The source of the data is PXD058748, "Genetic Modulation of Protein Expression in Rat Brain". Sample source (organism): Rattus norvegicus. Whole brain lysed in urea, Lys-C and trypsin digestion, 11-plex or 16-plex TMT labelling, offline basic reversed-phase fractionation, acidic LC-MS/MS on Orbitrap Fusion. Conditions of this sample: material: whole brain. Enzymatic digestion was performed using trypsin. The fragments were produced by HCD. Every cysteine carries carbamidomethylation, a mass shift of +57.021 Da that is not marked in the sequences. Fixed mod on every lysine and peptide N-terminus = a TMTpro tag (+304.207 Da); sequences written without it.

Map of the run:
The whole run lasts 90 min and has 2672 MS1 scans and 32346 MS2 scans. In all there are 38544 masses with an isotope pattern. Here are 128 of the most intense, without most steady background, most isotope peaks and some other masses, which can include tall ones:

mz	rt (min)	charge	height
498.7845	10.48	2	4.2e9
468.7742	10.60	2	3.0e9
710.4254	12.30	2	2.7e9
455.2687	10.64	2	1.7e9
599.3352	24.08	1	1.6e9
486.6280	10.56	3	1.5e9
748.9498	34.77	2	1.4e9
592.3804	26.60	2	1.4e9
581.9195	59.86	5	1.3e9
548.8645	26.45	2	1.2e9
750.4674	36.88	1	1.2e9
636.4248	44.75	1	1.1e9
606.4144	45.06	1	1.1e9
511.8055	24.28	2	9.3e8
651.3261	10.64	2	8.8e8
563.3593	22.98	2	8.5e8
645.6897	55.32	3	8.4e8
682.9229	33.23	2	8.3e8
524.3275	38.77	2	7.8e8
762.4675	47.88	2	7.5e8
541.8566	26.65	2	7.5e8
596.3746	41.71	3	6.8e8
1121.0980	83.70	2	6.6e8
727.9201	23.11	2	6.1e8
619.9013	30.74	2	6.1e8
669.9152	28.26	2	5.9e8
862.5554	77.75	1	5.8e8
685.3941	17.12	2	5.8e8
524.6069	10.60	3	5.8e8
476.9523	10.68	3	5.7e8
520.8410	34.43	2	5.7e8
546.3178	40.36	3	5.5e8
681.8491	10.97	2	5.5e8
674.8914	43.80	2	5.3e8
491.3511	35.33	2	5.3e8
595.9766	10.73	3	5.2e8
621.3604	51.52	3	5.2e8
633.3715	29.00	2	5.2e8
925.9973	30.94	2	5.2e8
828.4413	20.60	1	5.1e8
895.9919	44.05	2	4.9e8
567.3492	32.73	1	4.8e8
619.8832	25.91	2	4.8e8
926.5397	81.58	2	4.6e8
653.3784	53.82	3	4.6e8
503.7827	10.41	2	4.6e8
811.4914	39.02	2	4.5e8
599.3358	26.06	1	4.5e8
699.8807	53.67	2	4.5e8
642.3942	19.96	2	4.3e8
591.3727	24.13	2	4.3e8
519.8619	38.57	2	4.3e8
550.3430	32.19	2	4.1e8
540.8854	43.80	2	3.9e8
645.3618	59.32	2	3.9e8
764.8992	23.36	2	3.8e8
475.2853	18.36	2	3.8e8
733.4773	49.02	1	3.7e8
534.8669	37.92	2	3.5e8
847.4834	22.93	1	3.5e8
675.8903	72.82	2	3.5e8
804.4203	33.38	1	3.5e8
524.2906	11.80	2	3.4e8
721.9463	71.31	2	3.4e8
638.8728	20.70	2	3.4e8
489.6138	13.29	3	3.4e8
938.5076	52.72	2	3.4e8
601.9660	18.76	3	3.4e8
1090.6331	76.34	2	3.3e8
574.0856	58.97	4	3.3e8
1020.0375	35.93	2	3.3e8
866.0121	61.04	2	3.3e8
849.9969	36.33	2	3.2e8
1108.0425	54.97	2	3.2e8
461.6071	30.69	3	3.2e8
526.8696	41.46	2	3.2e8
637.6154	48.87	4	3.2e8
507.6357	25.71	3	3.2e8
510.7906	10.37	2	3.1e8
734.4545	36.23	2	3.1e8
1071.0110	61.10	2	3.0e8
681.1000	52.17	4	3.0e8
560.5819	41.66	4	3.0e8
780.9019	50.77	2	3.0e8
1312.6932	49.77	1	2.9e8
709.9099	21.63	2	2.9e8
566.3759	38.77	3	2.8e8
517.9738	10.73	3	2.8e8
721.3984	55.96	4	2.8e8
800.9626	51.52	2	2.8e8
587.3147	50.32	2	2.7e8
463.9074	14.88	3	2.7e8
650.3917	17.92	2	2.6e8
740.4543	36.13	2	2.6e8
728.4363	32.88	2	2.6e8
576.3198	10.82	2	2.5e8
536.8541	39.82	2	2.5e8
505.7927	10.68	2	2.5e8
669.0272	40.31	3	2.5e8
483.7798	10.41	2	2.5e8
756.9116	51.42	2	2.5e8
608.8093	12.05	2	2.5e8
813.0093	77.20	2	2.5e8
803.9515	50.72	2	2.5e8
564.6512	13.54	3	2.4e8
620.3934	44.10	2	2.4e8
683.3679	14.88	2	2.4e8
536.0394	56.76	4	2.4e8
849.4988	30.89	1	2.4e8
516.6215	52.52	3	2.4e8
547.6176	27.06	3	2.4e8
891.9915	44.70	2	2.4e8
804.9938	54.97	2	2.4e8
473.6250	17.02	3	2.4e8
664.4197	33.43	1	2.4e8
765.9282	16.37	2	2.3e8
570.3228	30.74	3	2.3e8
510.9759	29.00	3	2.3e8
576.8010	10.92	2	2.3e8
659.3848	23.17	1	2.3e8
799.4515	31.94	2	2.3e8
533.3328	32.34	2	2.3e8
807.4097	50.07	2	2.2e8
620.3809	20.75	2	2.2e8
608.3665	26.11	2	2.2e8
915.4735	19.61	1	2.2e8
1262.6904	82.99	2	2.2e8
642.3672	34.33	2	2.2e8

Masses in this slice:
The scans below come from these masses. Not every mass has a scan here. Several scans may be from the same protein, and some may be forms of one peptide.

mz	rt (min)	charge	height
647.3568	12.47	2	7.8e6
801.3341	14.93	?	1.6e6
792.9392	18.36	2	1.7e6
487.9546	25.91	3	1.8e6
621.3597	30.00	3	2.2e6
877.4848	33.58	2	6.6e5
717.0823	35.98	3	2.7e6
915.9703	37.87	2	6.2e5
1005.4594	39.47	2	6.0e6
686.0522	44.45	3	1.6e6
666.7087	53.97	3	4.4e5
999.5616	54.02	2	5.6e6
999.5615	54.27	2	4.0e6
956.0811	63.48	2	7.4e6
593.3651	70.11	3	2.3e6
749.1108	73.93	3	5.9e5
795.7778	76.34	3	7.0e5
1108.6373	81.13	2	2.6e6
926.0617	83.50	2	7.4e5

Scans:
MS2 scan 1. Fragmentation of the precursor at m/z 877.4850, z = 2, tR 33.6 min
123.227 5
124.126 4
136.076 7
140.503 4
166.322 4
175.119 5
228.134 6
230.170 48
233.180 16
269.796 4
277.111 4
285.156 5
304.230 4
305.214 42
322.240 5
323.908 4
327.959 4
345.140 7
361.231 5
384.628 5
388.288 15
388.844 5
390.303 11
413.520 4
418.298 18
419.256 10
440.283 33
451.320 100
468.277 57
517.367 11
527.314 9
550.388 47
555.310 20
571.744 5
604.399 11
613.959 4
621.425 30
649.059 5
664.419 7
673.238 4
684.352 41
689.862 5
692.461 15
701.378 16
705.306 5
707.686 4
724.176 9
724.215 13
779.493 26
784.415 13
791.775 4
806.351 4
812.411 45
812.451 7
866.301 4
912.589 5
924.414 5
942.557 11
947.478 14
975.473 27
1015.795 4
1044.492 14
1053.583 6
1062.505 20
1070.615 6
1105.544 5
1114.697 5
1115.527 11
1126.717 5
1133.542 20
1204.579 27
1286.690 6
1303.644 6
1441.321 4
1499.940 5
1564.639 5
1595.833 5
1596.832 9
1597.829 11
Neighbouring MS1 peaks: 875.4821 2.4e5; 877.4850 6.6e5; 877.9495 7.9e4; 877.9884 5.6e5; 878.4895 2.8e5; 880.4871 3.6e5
Match: YSEQYSAAVK, probability 99%
Identified fragments:
immonium Y: 136.076
intact tag: 305.214
SEQ internal: 345.140
a1: 440.283
y1: 451.320
b1: 468.277
a2: 527.314
y2: 550.388
b2: 555.310
y3-NH3: 604.399
y3: 621.425
b3: 684.352
y4: 692.461
y5: 779.493
a4: 784.415
b4: 812.411
y6: 942.557
a5: 947.478
b5: 975.473
b6-H2O: 1044.492
y7-NH3: 1053.583
b6: 1062.505
y7: 1070.615
a7: 1105.544
b7-H2O: 1115.527
b7: 1133.542
b8: 1204.579
y9: 1286.690
b9: 1303.644

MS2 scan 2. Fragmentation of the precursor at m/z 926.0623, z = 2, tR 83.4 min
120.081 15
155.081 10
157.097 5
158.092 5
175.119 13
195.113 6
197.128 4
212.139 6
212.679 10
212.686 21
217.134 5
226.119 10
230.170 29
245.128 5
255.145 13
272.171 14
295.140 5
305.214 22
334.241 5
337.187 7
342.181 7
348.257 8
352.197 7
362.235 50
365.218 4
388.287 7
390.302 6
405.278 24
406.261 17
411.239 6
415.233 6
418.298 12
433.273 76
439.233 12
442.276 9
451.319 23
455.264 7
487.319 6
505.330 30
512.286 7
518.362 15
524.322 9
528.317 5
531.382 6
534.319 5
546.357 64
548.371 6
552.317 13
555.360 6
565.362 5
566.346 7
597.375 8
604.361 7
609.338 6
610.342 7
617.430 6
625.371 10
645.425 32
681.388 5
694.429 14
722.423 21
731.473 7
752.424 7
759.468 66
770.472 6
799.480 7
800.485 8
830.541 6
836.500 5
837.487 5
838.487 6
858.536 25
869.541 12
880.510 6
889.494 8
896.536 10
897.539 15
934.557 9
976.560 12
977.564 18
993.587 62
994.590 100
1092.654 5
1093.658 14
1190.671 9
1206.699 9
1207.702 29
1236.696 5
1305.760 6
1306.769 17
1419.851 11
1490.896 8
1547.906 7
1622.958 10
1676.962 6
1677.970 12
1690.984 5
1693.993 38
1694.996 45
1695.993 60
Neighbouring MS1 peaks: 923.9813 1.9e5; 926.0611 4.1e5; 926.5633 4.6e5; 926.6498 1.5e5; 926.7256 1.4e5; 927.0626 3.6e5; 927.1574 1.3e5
Match: GALVNVPPPFLGLPR, probability 99%
Identified fragments:
immonium F: 120.081
y1-NH3: 158.092
y1: 175.119
y2-NH3: 255.145
y2: 272.171
intact tag: 305.214
a1: 334.241
PPF internal: 342.181
b1: 362.235
a2: 405.278
PFLG internal: 415.233
b2: 433.273
PPPF internal: 439.233
y4: 442.276
PPFL internal: 455.264
PPFLG internal: 512.286
a3: 518.362
PFLGL internal: 528.317
b3: 546.357
PPPFL internal: 552.317
y5: 555.360
PPPFLG internal: 609.338
a4: 617.430
PPFLGL internal: 625.371
b4: 645.425
a5: 731.473
b5: 759.468
y7: 799.480
a6: 830.541
b6: 858.536
y8: 896.536
y9-NH3: 976.560
y9: 993.587
y10: 1092.654
y11: 1206.699
y12: 1305.760

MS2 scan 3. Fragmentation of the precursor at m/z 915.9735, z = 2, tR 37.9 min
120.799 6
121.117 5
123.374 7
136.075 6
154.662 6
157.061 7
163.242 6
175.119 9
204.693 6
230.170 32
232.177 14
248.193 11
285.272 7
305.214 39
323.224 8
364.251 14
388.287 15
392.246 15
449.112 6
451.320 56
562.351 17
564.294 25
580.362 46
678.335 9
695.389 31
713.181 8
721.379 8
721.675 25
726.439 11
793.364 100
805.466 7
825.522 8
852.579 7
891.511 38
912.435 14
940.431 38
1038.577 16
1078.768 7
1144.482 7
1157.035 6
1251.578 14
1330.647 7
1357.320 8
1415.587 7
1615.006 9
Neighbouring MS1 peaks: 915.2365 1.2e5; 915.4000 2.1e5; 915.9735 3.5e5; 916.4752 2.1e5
Match: SGDNDFPVDEK, probability 99%
Identified fragments:
intact tag: 305.214
a1: 364.251
b1: 392.246
y1: 451.320
y2-H2O: 562.351
b3: 564.294
y2: 580.362
b4: 678.335
y3: 695.389
b5: 793.364
y5: 891.511
a6: 912.435
b6: 940.431
y6: 1038.577
b9: 1251.578

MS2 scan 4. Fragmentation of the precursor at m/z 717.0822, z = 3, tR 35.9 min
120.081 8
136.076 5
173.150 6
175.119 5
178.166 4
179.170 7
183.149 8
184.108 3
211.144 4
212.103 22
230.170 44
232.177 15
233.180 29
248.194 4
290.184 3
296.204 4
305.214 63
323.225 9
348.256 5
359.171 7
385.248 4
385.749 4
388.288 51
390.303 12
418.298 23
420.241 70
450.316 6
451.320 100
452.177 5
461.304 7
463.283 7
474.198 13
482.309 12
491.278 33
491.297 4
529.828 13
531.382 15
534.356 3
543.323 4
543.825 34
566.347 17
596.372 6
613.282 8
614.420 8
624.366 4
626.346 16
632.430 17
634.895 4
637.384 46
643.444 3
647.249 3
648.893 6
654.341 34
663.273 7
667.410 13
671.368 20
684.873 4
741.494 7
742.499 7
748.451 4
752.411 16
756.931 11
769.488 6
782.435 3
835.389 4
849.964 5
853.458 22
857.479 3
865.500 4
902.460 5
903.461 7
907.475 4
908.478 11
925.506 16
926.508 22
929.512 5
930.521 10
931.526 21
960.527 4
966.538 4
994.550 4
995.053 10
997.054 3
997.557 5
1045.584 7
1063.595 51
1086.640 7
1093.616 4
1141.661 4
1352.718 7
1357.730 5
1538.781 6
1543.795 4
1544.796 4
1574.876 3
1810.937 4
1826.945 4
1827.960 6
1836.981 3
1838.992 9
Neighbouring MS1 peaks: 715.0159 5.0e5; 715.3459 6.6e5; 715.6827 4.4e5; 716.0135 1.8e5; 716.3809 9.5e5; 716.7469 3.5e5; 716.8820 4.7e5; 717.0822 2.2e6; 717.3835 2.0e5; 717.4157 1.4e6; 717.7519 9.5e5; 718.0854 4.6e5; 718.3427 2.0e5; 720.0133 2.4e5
Match: DAYKPITDADK, probability 99%
Identified fragments:
immonium Y: 136.076
PI-CO internal: 183.149
PI internal: 211.144
intact tag: 305.214
b1: 420.241
y1: 451.320
a2: 463.283
b2: 491.278
b4++: 543.825
y2: 566.347
YK internal: 596.372
PITDAD internal: 613.282
a3: 626.346
y3: 637.384
KPI internal: 643.444
b6++: 648.893
b3: 654.341
AYK internal: 667.410
y8++: 748.451
y4: 752.411
b8++: 756.931
b10++: 849.964
y5: 853.458
y10++: 865.500
y6: 966.538
y7-H2O: 1045.584
y7: 1063.595
b4: 1086.640

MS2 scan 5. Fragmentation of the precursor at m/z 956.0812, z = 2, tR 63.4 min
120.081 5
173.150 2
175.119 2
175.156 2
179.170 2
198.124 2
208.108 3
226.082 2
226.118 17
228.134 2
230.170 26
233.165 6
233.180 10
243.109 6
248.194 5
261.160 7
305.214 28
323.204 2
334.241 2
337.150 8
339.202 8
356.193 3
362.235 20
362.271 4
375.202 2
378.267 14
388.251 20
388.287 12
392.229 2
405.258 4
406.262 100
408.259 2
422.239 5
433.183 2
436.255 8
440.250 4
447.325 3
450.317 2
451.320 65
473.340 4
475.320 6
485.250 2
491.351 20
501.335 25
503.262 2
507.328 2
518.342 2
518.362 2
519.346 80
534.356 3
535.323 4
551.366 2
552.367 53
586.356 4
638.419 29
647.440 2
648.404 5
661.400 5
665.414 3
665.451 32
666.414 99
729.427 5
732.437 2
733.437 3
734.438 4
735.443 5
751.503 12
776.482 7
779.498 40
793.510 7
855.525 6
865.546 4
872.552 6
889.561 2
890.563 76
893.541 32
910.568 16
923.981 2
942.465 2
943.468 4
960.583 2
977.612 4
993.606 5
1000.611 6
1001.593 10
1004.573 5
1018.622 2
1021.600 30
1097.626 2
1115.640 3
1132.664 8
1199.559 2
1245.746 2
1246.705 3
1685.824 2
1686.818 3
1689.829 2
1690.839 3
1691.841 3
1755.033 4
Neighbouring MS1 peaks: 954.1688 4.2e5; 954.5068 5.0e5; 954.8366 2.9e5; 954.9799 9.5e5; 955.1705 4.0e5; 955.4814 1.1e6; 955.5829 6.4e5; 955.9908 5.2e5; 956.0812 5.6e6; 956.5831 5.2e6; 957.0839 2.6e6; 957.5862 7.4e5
Match: TIFINQPQLTK, probability 99%
Identified fragments:
immonium F: 120.081
QP-CO internal: 198.124
QP internal: 226.118
IN internal: 228.134
IF-CO internal: 233.165
NQ internal: 243.109
IF internal: 261.160
intact tag: 305.214
PQL internal: 339.202
INQ internal: 356.193
FIN internal: 375.202
a1: 378.267
b1: 406.262
PQLT internal: 440.250
y1: 451.320
a2: 491.351
b2-H2O: 501.335
FINQ internal: 503.262
b2: 519.346
y2-H2O: 534.356
y2: 552.367
a3: 638.419
y3-H2O: 647.440
b3-H2O: 648.404
y3: 665.451
b3: 666.414
a4: 751.503
y4-NH3: 776.482
b4: 779.498
y4: 793.510
a5: 865.546
y5-H2O: 872.552
y5: 890.563
b5: 893.541
a6: 993.606
y6-H2O: 1000.611
y6-NH3: 1001.593
b6-NH3: 1004.573
y6: 1018.622
b6: 1021.600
y7-NH3: 1115.640
y7: 1132.664
y8: 1245.746
b8: 1246.705

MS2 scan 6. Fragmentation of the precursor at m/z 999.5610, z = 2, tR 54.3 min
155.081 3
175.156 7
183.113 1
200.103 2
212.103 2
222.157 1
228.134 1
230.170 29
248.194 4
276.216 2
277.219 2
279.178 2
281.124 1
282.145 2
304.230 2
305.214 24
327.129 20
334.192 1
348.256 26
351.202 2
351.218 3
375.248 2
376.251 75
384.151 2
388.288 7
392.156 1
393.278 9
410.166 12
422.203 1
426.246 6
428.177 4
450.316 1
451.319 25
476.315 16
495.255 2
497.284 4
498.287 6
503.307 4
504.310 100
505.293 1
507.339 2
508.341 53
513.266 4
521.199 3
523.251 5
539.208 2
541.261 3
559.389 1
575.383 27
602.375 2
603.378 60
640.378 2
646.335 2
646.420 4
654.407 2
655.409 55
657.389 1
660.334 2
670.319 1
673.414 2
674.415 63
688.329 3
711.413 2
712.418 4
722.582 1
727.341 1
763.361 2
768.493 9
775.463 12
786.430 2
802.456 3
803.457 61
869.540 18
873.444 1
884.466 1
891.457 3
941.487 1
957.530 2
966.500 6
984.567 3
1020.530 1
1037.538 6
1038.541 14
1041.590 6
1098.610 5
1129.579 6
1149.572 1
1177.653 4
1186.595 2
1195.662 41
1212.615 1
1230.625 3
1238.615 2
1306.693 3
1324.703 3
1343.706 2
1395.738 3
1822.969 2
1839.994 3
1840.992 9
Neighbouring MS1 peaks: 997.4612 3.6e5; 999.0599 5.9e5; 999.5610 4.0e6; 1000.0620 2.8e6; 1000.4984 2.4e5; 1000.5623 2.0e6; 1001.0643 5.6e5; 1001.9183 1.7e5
Match: AEVAQPGGDTIFGK, probability 99%
Identified fragments:
PG internal: 155.081
AQ internal: 200.103
PGG internal: 212.103
intact tag: 305.214
PGGD internal: 327.129
a1: 348.256
b1: 376.251
PGGDT internal: 428.177
y1: 451.319
b2: 505.293
y2: 508.341
PGGDTI internal: 541.261
y3: 655.409
b4-H2O: 657.389
y4: 768.493
a5: 775.463
b5-NH3: 786.430
b5: 803.457
y5: 869.540
b7: 957.530
y6: 984.567
y7: 1041.590
y8: 1098.610
b9: 1129.579
y9-H2O: 1177.653
y9: 1195.662
b10-H2O: 1212.615
b10: 1230.625
y10-NH3: 1306.693
b11: 1343.706

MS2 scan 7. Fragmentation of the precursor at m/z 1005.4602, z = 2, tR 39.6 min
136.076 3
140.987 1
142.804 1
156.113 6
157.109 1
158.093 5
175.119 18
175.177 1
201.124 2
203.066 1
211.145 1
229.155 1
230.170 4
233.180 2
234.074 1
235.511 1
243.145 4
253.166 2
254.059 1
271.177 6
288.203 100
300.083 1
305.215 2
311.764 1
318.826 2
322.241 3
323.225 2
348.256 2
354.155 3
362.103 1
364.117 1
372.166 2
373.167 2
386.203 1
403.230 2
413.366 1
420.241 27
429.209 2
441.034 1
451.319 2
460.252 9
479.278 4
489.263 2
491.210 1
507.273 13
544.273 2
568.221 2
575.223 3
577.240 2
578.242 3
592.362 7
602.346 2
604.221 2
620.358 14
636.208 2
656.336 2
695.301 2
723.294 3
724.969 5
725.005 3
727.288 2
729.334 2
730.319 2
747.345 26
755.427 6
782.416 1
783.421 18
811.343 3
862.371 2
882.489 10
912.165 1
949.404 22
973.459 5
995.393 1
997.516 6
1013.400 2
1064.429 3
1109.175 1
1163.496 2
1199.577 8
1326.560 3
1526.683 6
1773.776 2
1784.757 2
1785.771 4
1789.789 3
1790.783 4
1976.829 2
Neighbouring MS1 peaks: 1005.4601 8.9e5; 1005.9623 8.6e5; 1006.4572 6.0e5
Match: DSLYVDSDCTM[Oxidation]DIR, probability 99%
Identified fragments:
immonium Y: 136.076
y1-H2O: 157.109
y1-NH3: 158.093
y1: 175.119
SL internal: 201.124
DS internal: 203.066
y2-NH3: 271.177
y2: 288.203
intact tag: 305.215
TM[Oxidation]D internal: 364.117
y3-NH3: 386.203
y3: 403.230
b1: 420.241
a2: 479.278
b2-H2O: 489.263
b2: 507.273
a3: 592.362
b3-H2O: 602.346
b3: 620.358
y6-CH4SO: 747.345
a4: 755.427
b4: 783.421
y6: 811.343
y7-CH4SO: 862.371
b5: 882.489
y8-CH4SO: 949.404
precursor-CH4SO++: 973.459
y8-H2O: 995.393
b6: 997.516
y8: 1013.400
y9-CH4SO: 1064.429
y10-CH4SO: 1163.496
b8: 1199.577
y11-CH4SO: 1326.560
y13-CH4SO: 1526.683

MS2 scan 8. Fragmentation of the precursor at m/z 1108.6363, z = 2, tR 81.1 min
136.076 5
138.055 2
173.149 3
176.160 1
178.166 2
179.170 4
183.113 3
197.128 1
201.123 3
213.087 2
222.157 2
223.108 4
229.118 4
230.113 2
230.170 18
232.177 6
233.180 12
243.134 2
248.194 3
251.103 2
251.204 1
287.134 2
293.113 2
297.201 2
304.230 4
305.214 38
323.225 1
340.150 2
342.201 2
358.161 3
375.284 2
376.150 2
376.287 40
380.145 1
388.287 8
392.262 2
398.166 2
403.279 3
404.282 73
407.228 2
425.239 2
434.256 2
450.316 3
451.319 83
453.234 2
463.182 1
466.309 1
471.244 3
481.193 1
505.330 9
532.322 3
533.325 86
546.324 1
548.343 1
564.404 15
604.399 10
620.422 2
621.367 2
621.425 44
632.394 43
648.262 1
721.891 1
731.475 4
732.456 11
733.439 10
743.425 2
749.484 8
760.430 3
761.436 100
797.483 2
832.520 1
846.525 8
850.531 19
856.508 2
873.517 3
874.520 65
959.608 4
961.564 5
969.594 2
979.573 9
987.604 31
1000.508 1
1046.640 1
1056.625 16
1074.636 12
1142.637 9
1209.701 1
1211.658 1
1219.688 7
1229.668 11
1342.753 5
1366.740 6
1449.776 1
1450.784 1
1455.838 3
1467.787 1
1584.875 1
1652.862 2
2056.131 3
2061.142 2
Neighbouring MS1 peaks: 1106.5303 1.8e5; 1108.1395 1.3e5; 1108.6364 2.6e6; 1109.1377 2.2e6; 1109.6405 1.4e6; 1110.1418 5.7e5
Match: VEVELLSYETQGLK, probability 99%
Identified fragments:
immonium Y: 136.076
LS-H2O internal: 183.113
LS internal: 201.123
SY-CO internal: 223.108
EV internal: 229.118
TQ internal: 230.113
EL internal: 243.134
SY internal: 251.103
TQG internal: 287.134
YE internal: 293.113
intact tag: 305.214
EVE-H2O internal: 340.150
VEL internal: 342.201
EVE internal: 358.161
a1: 376.287
SYE internal: 380.145
b1: 404.282
y1: 451.319
EVEL internal: 471.244
SYET internal: 481.193
a2: 505.330
b2: 533.325
y2: 564.404
a3: 604.399
y3: 621.425
b3: 632.394
y4-H2O: 731.475
y4-NH3: 732.456
a4: 733.439
b4-H2O: 743.425
y4: 749.484
b4: 761.436
y5-H2O: 832.520
a5: 846.525
y5: 850.531
b5-H2O: 856.508
b5: 874.520
a6: 959.608
y6-H2O: 961.564
b6-H2O: 969.594
y6: 979.573
b6: 987.604
a7: 1046.640
b7-H2O: 1056.625
b7: 1074.636
y7: 1142.637
y8-H2O: 1211.658
b8-H2O: 1219.688
y8: 1229.668
y9: 1342.753
b9: 1366.740
b10-H2O: 1449.776
b10-H2O 13C: 1450.784
y10: 1455.838
b10: 1467.787
y11: 1584.875
b12: 1652.862

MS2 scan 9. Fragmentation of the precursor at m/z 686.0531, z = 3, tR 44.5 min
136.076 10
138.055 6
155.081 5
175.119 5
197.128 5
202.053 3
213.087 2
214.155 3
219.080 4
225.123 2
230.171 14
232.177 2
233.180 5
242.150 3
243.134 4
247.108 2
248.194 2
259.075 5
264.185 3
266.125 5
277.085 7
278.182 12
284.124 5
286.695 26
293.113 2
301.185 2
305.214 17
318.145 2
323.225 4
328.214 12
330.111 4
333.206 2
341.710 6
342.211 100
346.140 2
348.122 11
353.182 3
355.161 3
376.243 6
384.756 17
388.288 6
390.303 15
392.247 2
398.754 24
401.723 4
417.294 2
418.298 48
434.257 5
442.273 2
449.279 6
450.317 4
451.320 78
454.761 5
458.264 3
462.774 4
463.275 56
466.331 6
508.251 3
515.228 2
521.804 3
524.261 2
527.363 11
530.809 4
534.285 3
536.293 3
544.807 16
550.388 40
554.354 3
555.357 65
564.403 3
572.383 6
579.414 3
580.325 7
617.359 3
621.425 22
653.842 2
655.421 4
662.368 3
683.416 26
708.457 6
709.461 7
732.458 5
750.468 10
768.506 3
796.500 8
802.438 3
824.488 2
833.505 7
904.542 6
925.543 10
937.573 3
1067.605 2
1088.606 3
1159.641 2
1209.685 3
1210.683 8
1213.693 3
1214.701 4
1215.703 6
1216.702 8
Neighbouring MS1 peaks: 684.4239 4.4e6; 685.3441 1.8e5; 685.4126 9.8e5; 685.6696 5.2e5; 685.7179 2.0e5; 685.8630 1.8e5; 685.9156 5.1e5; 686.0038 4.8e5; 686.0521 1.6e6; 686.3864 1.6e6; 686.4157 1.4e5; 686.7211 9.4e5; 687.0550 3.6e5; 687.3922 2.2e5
Match: IHQIEYAM[Oxidation]EAVK, probability 99%
Identified fragments:
immonium Y: 136.076
QI-CO internal: 214.155
AM[Oxidation] internal: 219.080
IE-H2O internal: 225.123
QI internal: 242.150
IE internal: 243.134
M[Oxidation]E-H2O internal: 259.075
HQ internal: 266.125
M[Oxidation]E internal: 277.085
b2++: 278.182
EY internal: 293.113
intact tag: 305.214
AM[Oxidation]E-H2O internal: 330.111
b3-H2O++: 333.206
b3++: 342.211
AM[Oxidation]E internal: 348.122
a1: 390.303
b4++: 398.754
b1: 418.298
y1: 451.320
b5-NH3++: 454.761
b5++: 463.275
HQIE internal: 508.251
a2: 527.363
b6-NH3++: 536.293
b6++: 544.807
y2: 550.388
b2: 555.357
b7++: 580.325
y3: 621.425
b8++: 653.842
a3: 655.421
b3: 683.416
y4-H2O: 732.458
y4: 750.468
a4: 768.506
b4: 796.500
y5-CH4SO: 833.505
y6-CH4SO: 904.542
b5: 925.543
y7-CH4SO: 1067.605
b6: 1088.606
b7: 1159.641

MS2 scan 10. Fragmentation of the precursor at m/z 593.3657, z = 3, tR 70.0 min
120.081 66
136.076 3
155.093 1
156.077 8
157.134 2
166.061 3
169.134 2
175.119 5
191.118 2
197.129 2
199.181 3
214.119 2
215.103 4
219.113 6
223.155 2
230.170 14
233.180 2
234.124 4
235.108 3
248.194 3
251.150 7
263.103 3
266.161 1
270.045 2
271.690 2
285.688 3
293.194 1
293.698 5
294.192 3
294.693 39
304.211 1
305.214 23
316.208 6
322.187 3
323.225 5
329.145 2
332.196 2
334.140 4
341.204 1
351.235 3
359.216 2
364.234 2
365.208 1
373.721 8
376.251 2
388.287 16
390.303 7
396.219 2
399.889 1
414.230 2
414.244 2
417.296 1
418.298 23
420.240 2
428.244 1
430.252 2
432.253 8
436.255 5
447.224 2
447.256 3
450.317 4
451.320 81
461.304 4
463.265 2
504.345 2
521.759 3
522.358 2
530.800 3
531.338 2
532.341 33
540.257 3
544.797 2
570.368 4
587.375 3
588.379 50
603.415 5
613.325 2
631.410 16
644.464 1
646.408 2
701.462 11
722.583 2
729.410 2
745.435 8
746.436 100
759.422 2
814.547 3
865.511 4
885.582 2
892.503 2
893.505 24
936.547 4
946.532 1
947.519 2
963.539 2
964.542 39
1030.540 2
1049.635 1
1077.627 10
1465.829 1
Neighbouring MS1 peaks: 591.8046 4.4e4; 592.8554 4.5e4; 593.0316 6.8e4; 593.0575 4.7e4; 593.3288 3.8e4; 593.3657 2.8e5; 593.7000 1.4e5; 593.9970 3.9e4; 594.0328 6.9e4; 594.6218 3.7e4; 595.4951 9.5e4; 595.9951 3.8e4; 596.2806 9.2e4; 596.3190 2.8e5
Match: LNVDFALIHK, probability 99%
Identified fragments:
immonium F: 120.081
FA-CO internal: 191.118
NV internal: 214.119
VD internal: 215.103
FA internal: 219.113
IH-CO internal: 223.155
DF-CO internal: 235.108
IH internal: 251.150
DF internal: 263.103
y2++: 294.693
intact tag: 305.214
NVD internal: 329.145
FAL internal: 332.196
DFA internal: 334.140
y3++: 351.235
LIH internal: 364.234
a1: 390.303
b1: 418.298
DFAL internal: 447.224
y1: 451.320
a2: 504.345
b2: 532.341
y2-H2O: 570.368
y2: 588.379
a3: 603.415
b3: 631.410
y3: 701.462
b4-NH3: 729.410
b4: 746.436
y4: 814.547
a5: 865.511
y5: 885.582
b5: 893.505
a6: 936.547
b6-H2O: 946.532
b6-NH3: 947.519
b6: 964.542
a7: 1049.635
b7: 1077.627

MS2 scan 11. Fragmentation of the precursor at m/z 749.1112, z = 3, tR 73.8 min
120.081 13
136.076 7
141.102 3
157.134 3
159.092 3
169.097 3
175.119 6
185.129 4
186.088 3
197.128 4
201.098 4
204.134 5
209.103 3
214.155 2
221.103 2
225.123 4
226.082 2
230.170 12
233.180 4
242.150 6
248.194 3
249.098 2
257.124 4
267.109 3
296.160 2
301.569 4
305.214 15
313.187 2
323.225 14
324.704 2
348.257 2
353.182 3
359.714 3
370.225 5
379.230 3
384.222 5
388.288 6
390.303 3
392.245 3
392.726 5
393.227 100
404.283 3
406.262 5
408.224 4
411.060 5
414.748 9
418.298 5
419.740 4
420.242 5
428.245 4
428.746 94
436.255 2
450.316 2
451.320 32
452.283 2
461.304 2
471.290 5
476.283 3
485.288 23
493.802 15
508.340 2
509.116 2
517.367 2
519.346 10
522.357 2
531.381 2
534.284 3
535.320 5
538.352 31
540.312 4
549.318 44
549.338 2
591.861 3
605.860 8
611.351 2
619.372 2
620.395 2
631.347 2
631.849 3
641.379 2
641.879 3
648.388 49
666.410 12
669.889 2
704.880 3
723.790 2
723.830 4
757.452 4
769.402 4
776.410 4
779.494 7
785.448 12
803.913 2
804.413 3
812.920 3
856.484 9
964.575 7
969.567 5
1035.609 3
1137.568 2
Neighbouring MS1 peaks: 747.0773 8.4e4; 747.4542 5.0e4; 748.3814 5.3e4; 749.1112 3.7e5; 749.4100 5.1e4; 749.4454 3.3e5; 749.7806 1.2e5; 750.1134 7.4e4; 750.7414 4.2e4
Match: TLEHALQLAGQLQSK, probability 99%
Identified fragments:
AL-CO internal: 157.134
AL internal: 185.129
GQ internal: 186.088
HA internal: 209.103
LQ-CO internal: 214.155
LQ internal: 242.150
EH-H2O internal: 249.098
AGQ internal: 257.124
EH internal: 267.109
intact tag: 305.214
ALQ internal: 313.187
y3-H2O++: 324.704
b4-H2O++: 384.222
b4++: 393.227
b1: 406.262
b5-H2O++: 419.740
b5++: 428.746
y1: 451.320
b6-H2O++: 476.283
b6++: 485.288
b2: 519.346
y2: 538.352
b7-H2O++: 540.312
b7++: 549.318
b8++: 605.860
a3: 620.395
b9++: 641.379
b9++ 13C: 641.879
b3: 648.388
y3: 666.410
b10++: 669.889
a4: 757.452
y4: 779.494
b4: 785.448
b5: 856.484
y6: 964.575
b6: 969.567
y7: 1035.609

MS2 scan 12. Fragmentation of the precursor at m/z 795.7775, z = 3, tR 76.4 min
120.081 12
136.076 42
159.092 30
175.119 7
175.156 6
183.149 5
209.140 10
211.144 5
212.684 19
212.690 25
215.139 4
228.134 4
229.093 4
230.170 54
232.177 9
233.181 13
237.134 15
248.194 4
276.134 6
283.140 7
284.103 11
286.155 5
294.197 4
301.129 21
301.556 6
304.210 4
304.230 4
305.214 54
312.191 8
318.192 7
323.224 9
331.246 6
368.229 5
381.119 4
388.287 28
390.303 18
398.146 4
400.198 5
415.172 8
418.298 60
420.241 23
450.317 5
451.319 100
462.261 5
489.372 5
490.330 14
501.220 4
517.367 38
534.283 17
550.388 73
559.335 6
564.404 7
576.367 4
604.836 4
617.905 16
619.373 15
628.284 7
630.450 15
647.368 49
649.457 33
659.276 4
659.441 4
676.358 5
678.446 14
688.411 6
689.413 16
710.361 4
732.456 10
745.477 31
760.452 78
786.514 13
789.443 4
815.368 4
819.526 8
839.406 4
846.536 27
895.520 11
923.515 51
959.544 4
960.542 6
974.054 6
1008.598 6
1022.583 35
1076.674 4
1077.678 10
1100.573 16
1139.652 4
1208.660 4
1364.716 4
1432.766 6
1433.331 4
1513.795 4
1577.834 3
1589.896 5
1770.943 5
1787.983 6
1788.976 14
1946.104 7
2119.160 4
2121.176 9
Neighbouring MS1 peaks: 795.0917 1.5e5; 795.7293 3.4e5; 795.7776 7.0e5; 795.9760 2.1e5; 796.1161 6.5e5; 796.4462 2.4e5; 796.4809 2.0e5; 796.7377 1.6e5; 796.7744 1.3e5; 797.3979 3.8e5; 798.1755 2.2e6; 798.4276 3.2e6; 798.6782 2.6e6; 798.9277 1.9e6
Match: DNLLYVWNNYHVVK, probability 99%
Identified fragments:
immonium Y: 136.076
immonium W: 159.092
intact tag: 305.214
VWN internal: 400.198
WNN internal: 415.172
b1: 420.241
y1: 451.319
b2: 534.283
y2: 550.388
a3: 619.373
b3: 647.368
y3: 649.457
a4: 732.456
b4: 760.452
y4: 786.514
a5: 895.520
b5: 923.515
b6: 1022.583
b7: 1208.660

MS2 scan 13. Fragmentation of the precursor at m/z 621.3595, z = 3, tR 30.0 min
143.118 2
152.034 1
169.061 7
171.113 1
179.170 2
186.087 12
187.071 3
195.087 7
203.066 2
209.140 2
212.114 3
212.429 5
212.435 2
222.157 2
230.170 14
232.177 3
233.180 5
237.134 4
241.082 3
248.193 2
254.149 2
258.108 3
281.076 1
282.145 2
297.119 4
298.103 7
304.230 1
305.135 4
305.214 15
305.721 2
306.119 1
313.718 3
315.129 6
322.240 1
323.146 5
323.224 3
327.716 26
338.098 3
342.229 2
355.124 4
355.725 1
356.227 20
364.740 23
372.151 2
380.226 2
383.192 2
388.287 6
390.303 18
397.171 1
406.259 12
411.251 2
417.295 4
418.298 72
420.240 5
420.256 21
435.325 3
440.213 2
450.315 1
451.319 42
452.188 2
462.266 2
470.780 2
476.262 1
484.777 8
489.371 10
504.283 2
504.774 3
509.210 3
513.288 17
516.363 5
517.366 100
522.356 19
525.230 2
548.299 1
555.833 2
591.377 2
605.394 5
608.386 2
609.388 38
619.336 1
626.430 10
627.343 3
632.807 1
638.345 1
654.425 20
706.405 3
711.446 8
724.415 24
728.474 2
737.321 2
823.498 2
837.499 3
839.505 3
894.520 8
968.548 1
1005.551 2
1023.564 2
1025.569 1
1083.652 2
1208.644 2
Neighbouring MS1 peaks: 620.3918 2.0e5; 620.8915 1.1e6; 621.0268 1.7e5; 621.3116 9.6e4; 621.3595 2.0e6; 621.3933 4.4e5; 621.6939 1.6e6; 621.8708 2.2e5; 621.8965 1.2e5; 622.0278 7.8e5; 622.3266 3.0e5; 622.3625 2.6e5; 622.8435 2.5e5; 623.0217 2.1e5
Match: LVHGQEGLDSAK, probability 99%
Identified fragments:
GL-CO internal: 143.118
EG-H2O internal: 169.061
GL internal: 171.113
GQ internal: 186.087
EG internal: 187.071
HG internal: 195.087
DS internal: 203.066
VH-CO internal: 209.140
VH internal: 237.134
QE internal: 258.108
GQE-H2O internal: 297.119
intact tag: 305.214
GQE internal: 315.129
HGQ internal: 323.146
b3++: 327.716
b4++: 356.227
GQEG internal: 372.151
a1: 390.303
b5-H2O++: 411.251
b1: 418.298
b5++: 420.256
y1: 451.319
HGQE internal: 452.188
b6-NH3++: 476.262
b6++: 484.777
a2: 489.371
b7-H2O++: 504.283
b7-NH3++: 504.774
b7++: 513.288
b2: 517.366
y2: 522.356
y3-H2O: 591.377
y3: 609.388
a3: 626.430
b9++: 627.343
b3: 654.425
y4-H2O: 706.405
b4: 711.446
y4: 724.415
y5: 837.499
b5: 839.505
y6: 894.520
b6: 968.548
y7-H2O: 1005.551
y7: 1023.564
b7: 1025.569
y9: 1208.644

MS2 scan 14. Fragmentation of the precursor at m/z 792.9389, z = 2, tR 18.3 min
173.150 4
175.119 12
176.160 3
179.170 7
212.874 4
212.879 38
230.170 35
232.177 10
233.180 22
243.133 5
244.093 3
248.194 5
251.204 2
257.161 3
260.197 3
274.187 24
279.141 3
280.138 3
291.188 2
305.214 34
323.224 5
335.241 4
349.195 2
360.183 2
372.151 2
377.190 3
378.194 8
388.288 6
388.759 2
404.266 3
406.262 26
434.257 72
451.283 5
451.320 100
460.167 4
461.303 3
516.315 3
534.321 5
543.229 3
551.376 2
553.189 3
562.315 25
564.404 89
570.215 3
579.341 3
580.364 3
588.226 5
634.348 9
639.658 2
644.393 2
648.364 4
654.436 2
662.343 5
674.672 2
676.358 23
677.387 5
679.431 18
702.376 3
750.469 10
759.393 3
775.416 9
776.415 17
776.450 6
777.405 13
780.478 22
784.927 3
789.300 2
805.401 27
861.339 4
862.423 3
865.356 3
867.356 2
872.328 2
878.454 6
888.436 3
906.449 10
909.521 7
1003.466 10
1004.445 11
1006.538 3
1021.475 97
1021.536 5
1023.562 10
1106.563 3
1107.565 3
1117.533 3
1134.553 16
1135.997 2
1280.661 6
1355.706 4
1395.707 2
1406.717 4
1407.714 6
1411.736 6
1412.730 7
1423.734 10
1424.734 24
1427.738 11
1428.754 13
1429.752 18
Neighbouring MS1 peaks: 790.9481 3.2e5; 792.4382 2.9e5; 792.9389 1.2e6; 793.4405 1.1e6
Match: EQNETDIK, probability 99%
Identified fragments:
NE internal: 244.093
intact tag: 305.214
QNE internal: 372.151
a1: 406.262
b1: 434.257
y1: 451.320
NETD internal: 460.167
a2: 534.321
b2: 562.315
y2: 564.404
a3: 648.364
b3: 676.358
y3: 679.431
a4: 777.405
y4: 780.478
b4: 805.401
a5: 878.454
b5-H2O: 888.436
b5: 906.449
y5: 909.521
b6-H2O: 1003.466
b6-NH3: 1004.445
y6-NH3: 1006.538
b6: 1021.475
y6: 1023.562
a7: 1106.563
a7 13C: 1107.565
b7-NH3: 1117.533
b7: 1134.553

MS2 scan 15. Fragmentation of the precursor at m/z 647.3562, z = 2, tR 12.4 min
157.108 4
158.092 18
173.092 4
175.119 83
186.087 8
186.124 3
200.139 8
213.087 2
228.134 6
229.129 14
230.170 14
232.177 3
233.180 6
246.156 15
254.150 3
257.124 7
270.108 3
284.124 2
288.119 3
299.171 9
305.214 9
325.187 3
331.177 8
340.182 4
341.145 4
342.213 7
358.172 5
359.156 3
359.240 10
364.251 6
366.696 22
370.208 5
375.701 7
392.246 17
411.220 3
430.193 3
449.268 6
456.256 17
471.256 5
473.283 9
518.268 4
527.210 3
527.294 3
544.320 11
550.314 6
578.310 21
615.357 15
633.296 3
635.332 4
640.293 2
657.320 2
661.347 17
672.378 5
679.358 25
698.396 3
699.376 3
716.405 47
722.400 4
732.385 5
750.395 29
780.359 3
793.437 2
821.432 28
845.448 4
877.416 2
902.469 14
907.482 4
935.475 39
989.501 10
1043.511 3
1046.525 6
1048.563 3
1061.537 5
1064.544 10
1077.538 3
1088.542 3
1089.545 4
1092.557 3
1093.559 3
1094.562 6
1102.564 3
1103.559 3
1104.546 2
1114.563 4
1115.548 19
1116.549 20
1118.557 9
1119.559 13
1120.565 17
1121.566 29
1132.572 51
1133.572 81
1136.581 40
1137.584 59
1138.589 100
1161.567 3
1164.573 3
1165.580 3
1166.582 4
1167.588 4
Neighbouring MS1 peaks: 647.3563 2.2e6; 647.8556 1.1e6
Match: SGETAANIAR, probability 99%
Identified fragments:
y1-H2O: 157.108
y1-NH3: 158.092
y1: 175.119
y2-NH3: 229.129
y2: 246.156
AAN internal: 257.124
GET-H2O internal: 270.108
GET internal: 288.119
ANI internal: 299.171
intact tag: 305.214
y3-NH3: 342.213
TAAN internal: 358.172
GETA internal: 359.156
y3: 359.240
a1: 364.251
AANI internal: 370.208
b1: 392.246
b2: 449.268
y4-NH3: 456.256
y4: 473.283
y5-NH3: 527.294
y5: 544.320
a3: 550.314
b3: 578.310
y6: 615.357
b4-H2O: 661.347
b4: 679.358
y7-H2O: 698.396
y7-NH3: 699.376
y7: 716.405
a5: 722.400
b5-H2O: 732.385
b5: 750.395
a6: 793.437
b6: 821.432
y8: 845.448
y9: 902.469
a7: 907.482
b7: 935.475
b8: 1048.563
b9-NH3: 1102.564
b9-NH3 13C: 1103.559

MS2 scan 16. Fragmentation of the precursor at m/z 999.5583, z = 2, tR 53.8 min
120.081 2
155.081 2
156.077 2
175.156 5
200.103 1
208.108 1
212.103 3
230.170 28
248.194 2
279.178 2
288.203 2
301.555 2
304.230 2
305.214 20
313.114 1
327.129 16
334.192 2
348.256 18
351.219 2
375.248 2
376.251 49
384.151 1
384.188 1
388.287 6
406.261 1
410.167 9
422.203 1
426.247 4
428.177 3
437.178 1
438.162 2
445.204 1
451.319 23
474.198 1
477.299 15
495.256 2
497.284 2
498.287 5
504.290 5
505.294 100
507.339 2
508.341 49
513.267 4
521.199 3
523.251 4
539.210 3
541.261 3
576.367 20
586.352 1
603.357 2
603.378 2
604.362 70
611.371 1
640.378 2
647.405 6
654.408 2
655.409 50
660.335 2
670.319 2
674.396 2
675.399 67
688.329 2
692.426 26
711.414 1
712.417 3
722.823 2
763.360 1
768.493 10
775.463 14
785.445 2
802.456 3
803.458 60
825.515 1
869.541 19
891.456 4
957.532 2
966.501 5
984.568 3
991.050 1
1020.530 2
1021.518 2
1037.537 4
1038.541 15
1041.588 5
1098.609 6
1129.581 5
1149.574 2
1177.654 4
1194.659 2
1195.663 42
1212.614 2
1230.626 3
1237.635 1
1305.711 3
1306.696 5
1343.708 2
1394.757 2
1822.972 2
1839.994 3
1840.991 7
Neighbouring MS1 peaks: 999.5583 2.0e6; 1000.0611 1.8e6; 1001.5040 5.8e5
The same precursor as scan 6 and at about the same time. Recurring here: scan 6's y2, y3, y4, y5, y6, y7, y8 and y9.
Match: AEVAQPGGDTIFGK, probability 99%
Identified fragments:
immonium F: 120.081
PG internal: 155.081
AQ internal: 200.103
PGG internal: 212.103
intact tag: 305.214
PGGD internal: 327.129
a1: 348.256
b1: 376.251
PGGDT internal: 428.177
y1: 451.319
a2: 477.299
b2: 505.294
y2: 508.341
PGGDTI internal: 541.261
a3: 576.367
b3-H2O: 586.352
b3: 604.362
a4: 647.405
y3: 655.409
b4: 675.399
y4: 768.493
a5: 775.463
b5-H2O: 785.445
b5: 803.458
y5: 869.541
b7: 957.532
y6: 984.568
precursor-NH3++: 991.050
y7: 1041.588
y8: 1098.609
b9: 1129.581
y9-H2O: 1177.654
y9: 1195.663
b10-H2O: 1212.614
b10: 1230.626
y10-H2O: 1305.711
y10-NH3: 1306.696
b11: 1343.708
y11: 1394.757

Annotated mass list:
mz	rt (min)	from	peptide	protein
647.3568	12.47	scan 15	SGETAANIAR	Adgrl3
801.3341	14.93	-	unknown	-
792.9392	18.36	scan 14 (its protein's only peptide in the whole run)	EQNETDIK	Map3k13 (rests on one peptide)
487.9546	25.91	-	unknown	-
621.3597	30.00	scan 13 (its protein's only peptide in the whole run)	LVHGQEGLDSAK	Yars2 (rests on one peptide)
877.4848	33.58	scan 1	YSEQYSAAVK	Dst
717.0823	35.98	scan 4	DAYKPITDADK	Dst
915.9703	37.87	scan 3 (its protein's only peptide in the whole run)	SGDNDFPVDEK	Akr1c13 (rests on one peptide)
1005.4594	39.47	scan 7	DSLYVDSDCTM[Oxidation]DIR	Pfn2
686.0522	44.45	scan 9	IHQIEYAM[Oxidation]EAVK	Psma1
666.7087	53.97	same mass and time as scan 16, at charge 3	AEVAQPGGDTIFGK	Hint1l2
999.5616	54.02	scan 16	AEVAQPGGDTIFGK	Hint1l2
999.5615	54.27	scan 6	AEVAQPGGDTIFGK	Hint1l2
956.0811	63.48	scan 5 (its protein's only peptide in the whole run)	TIFINQPQLTK	Atp8a1 (rests on one peptide)
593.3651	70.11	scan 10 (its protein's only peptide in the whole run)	LNVDFALIHK	Prps1 (rests on one peptide)
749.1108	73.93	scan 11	TLEHALQLAGQLQSK	Dst
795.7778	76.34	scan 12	DNLLYVWNNYHVVK	Adgrl3
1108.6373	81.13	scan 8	VEVELLSYETQGLK	Dst
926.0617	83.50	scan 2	GALVNVPPPFLGLPR	Vars1

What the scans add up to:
- Scans 1, 4, 8 and 11: 4 peptides of Dystonin (Dst, A0ABK0LDQ5). These scans cover residues 1532-1541, 5807-5821, 5832-5845 and 7361-7371 of its 7678 residues.
- Scans 12 and 15: 2 peptides of Adhesion G protein-coupled receptor L3 (Adgrl3, Q9Z173). These scans cover residues 441-454 and 631-640 of its 1550 residues.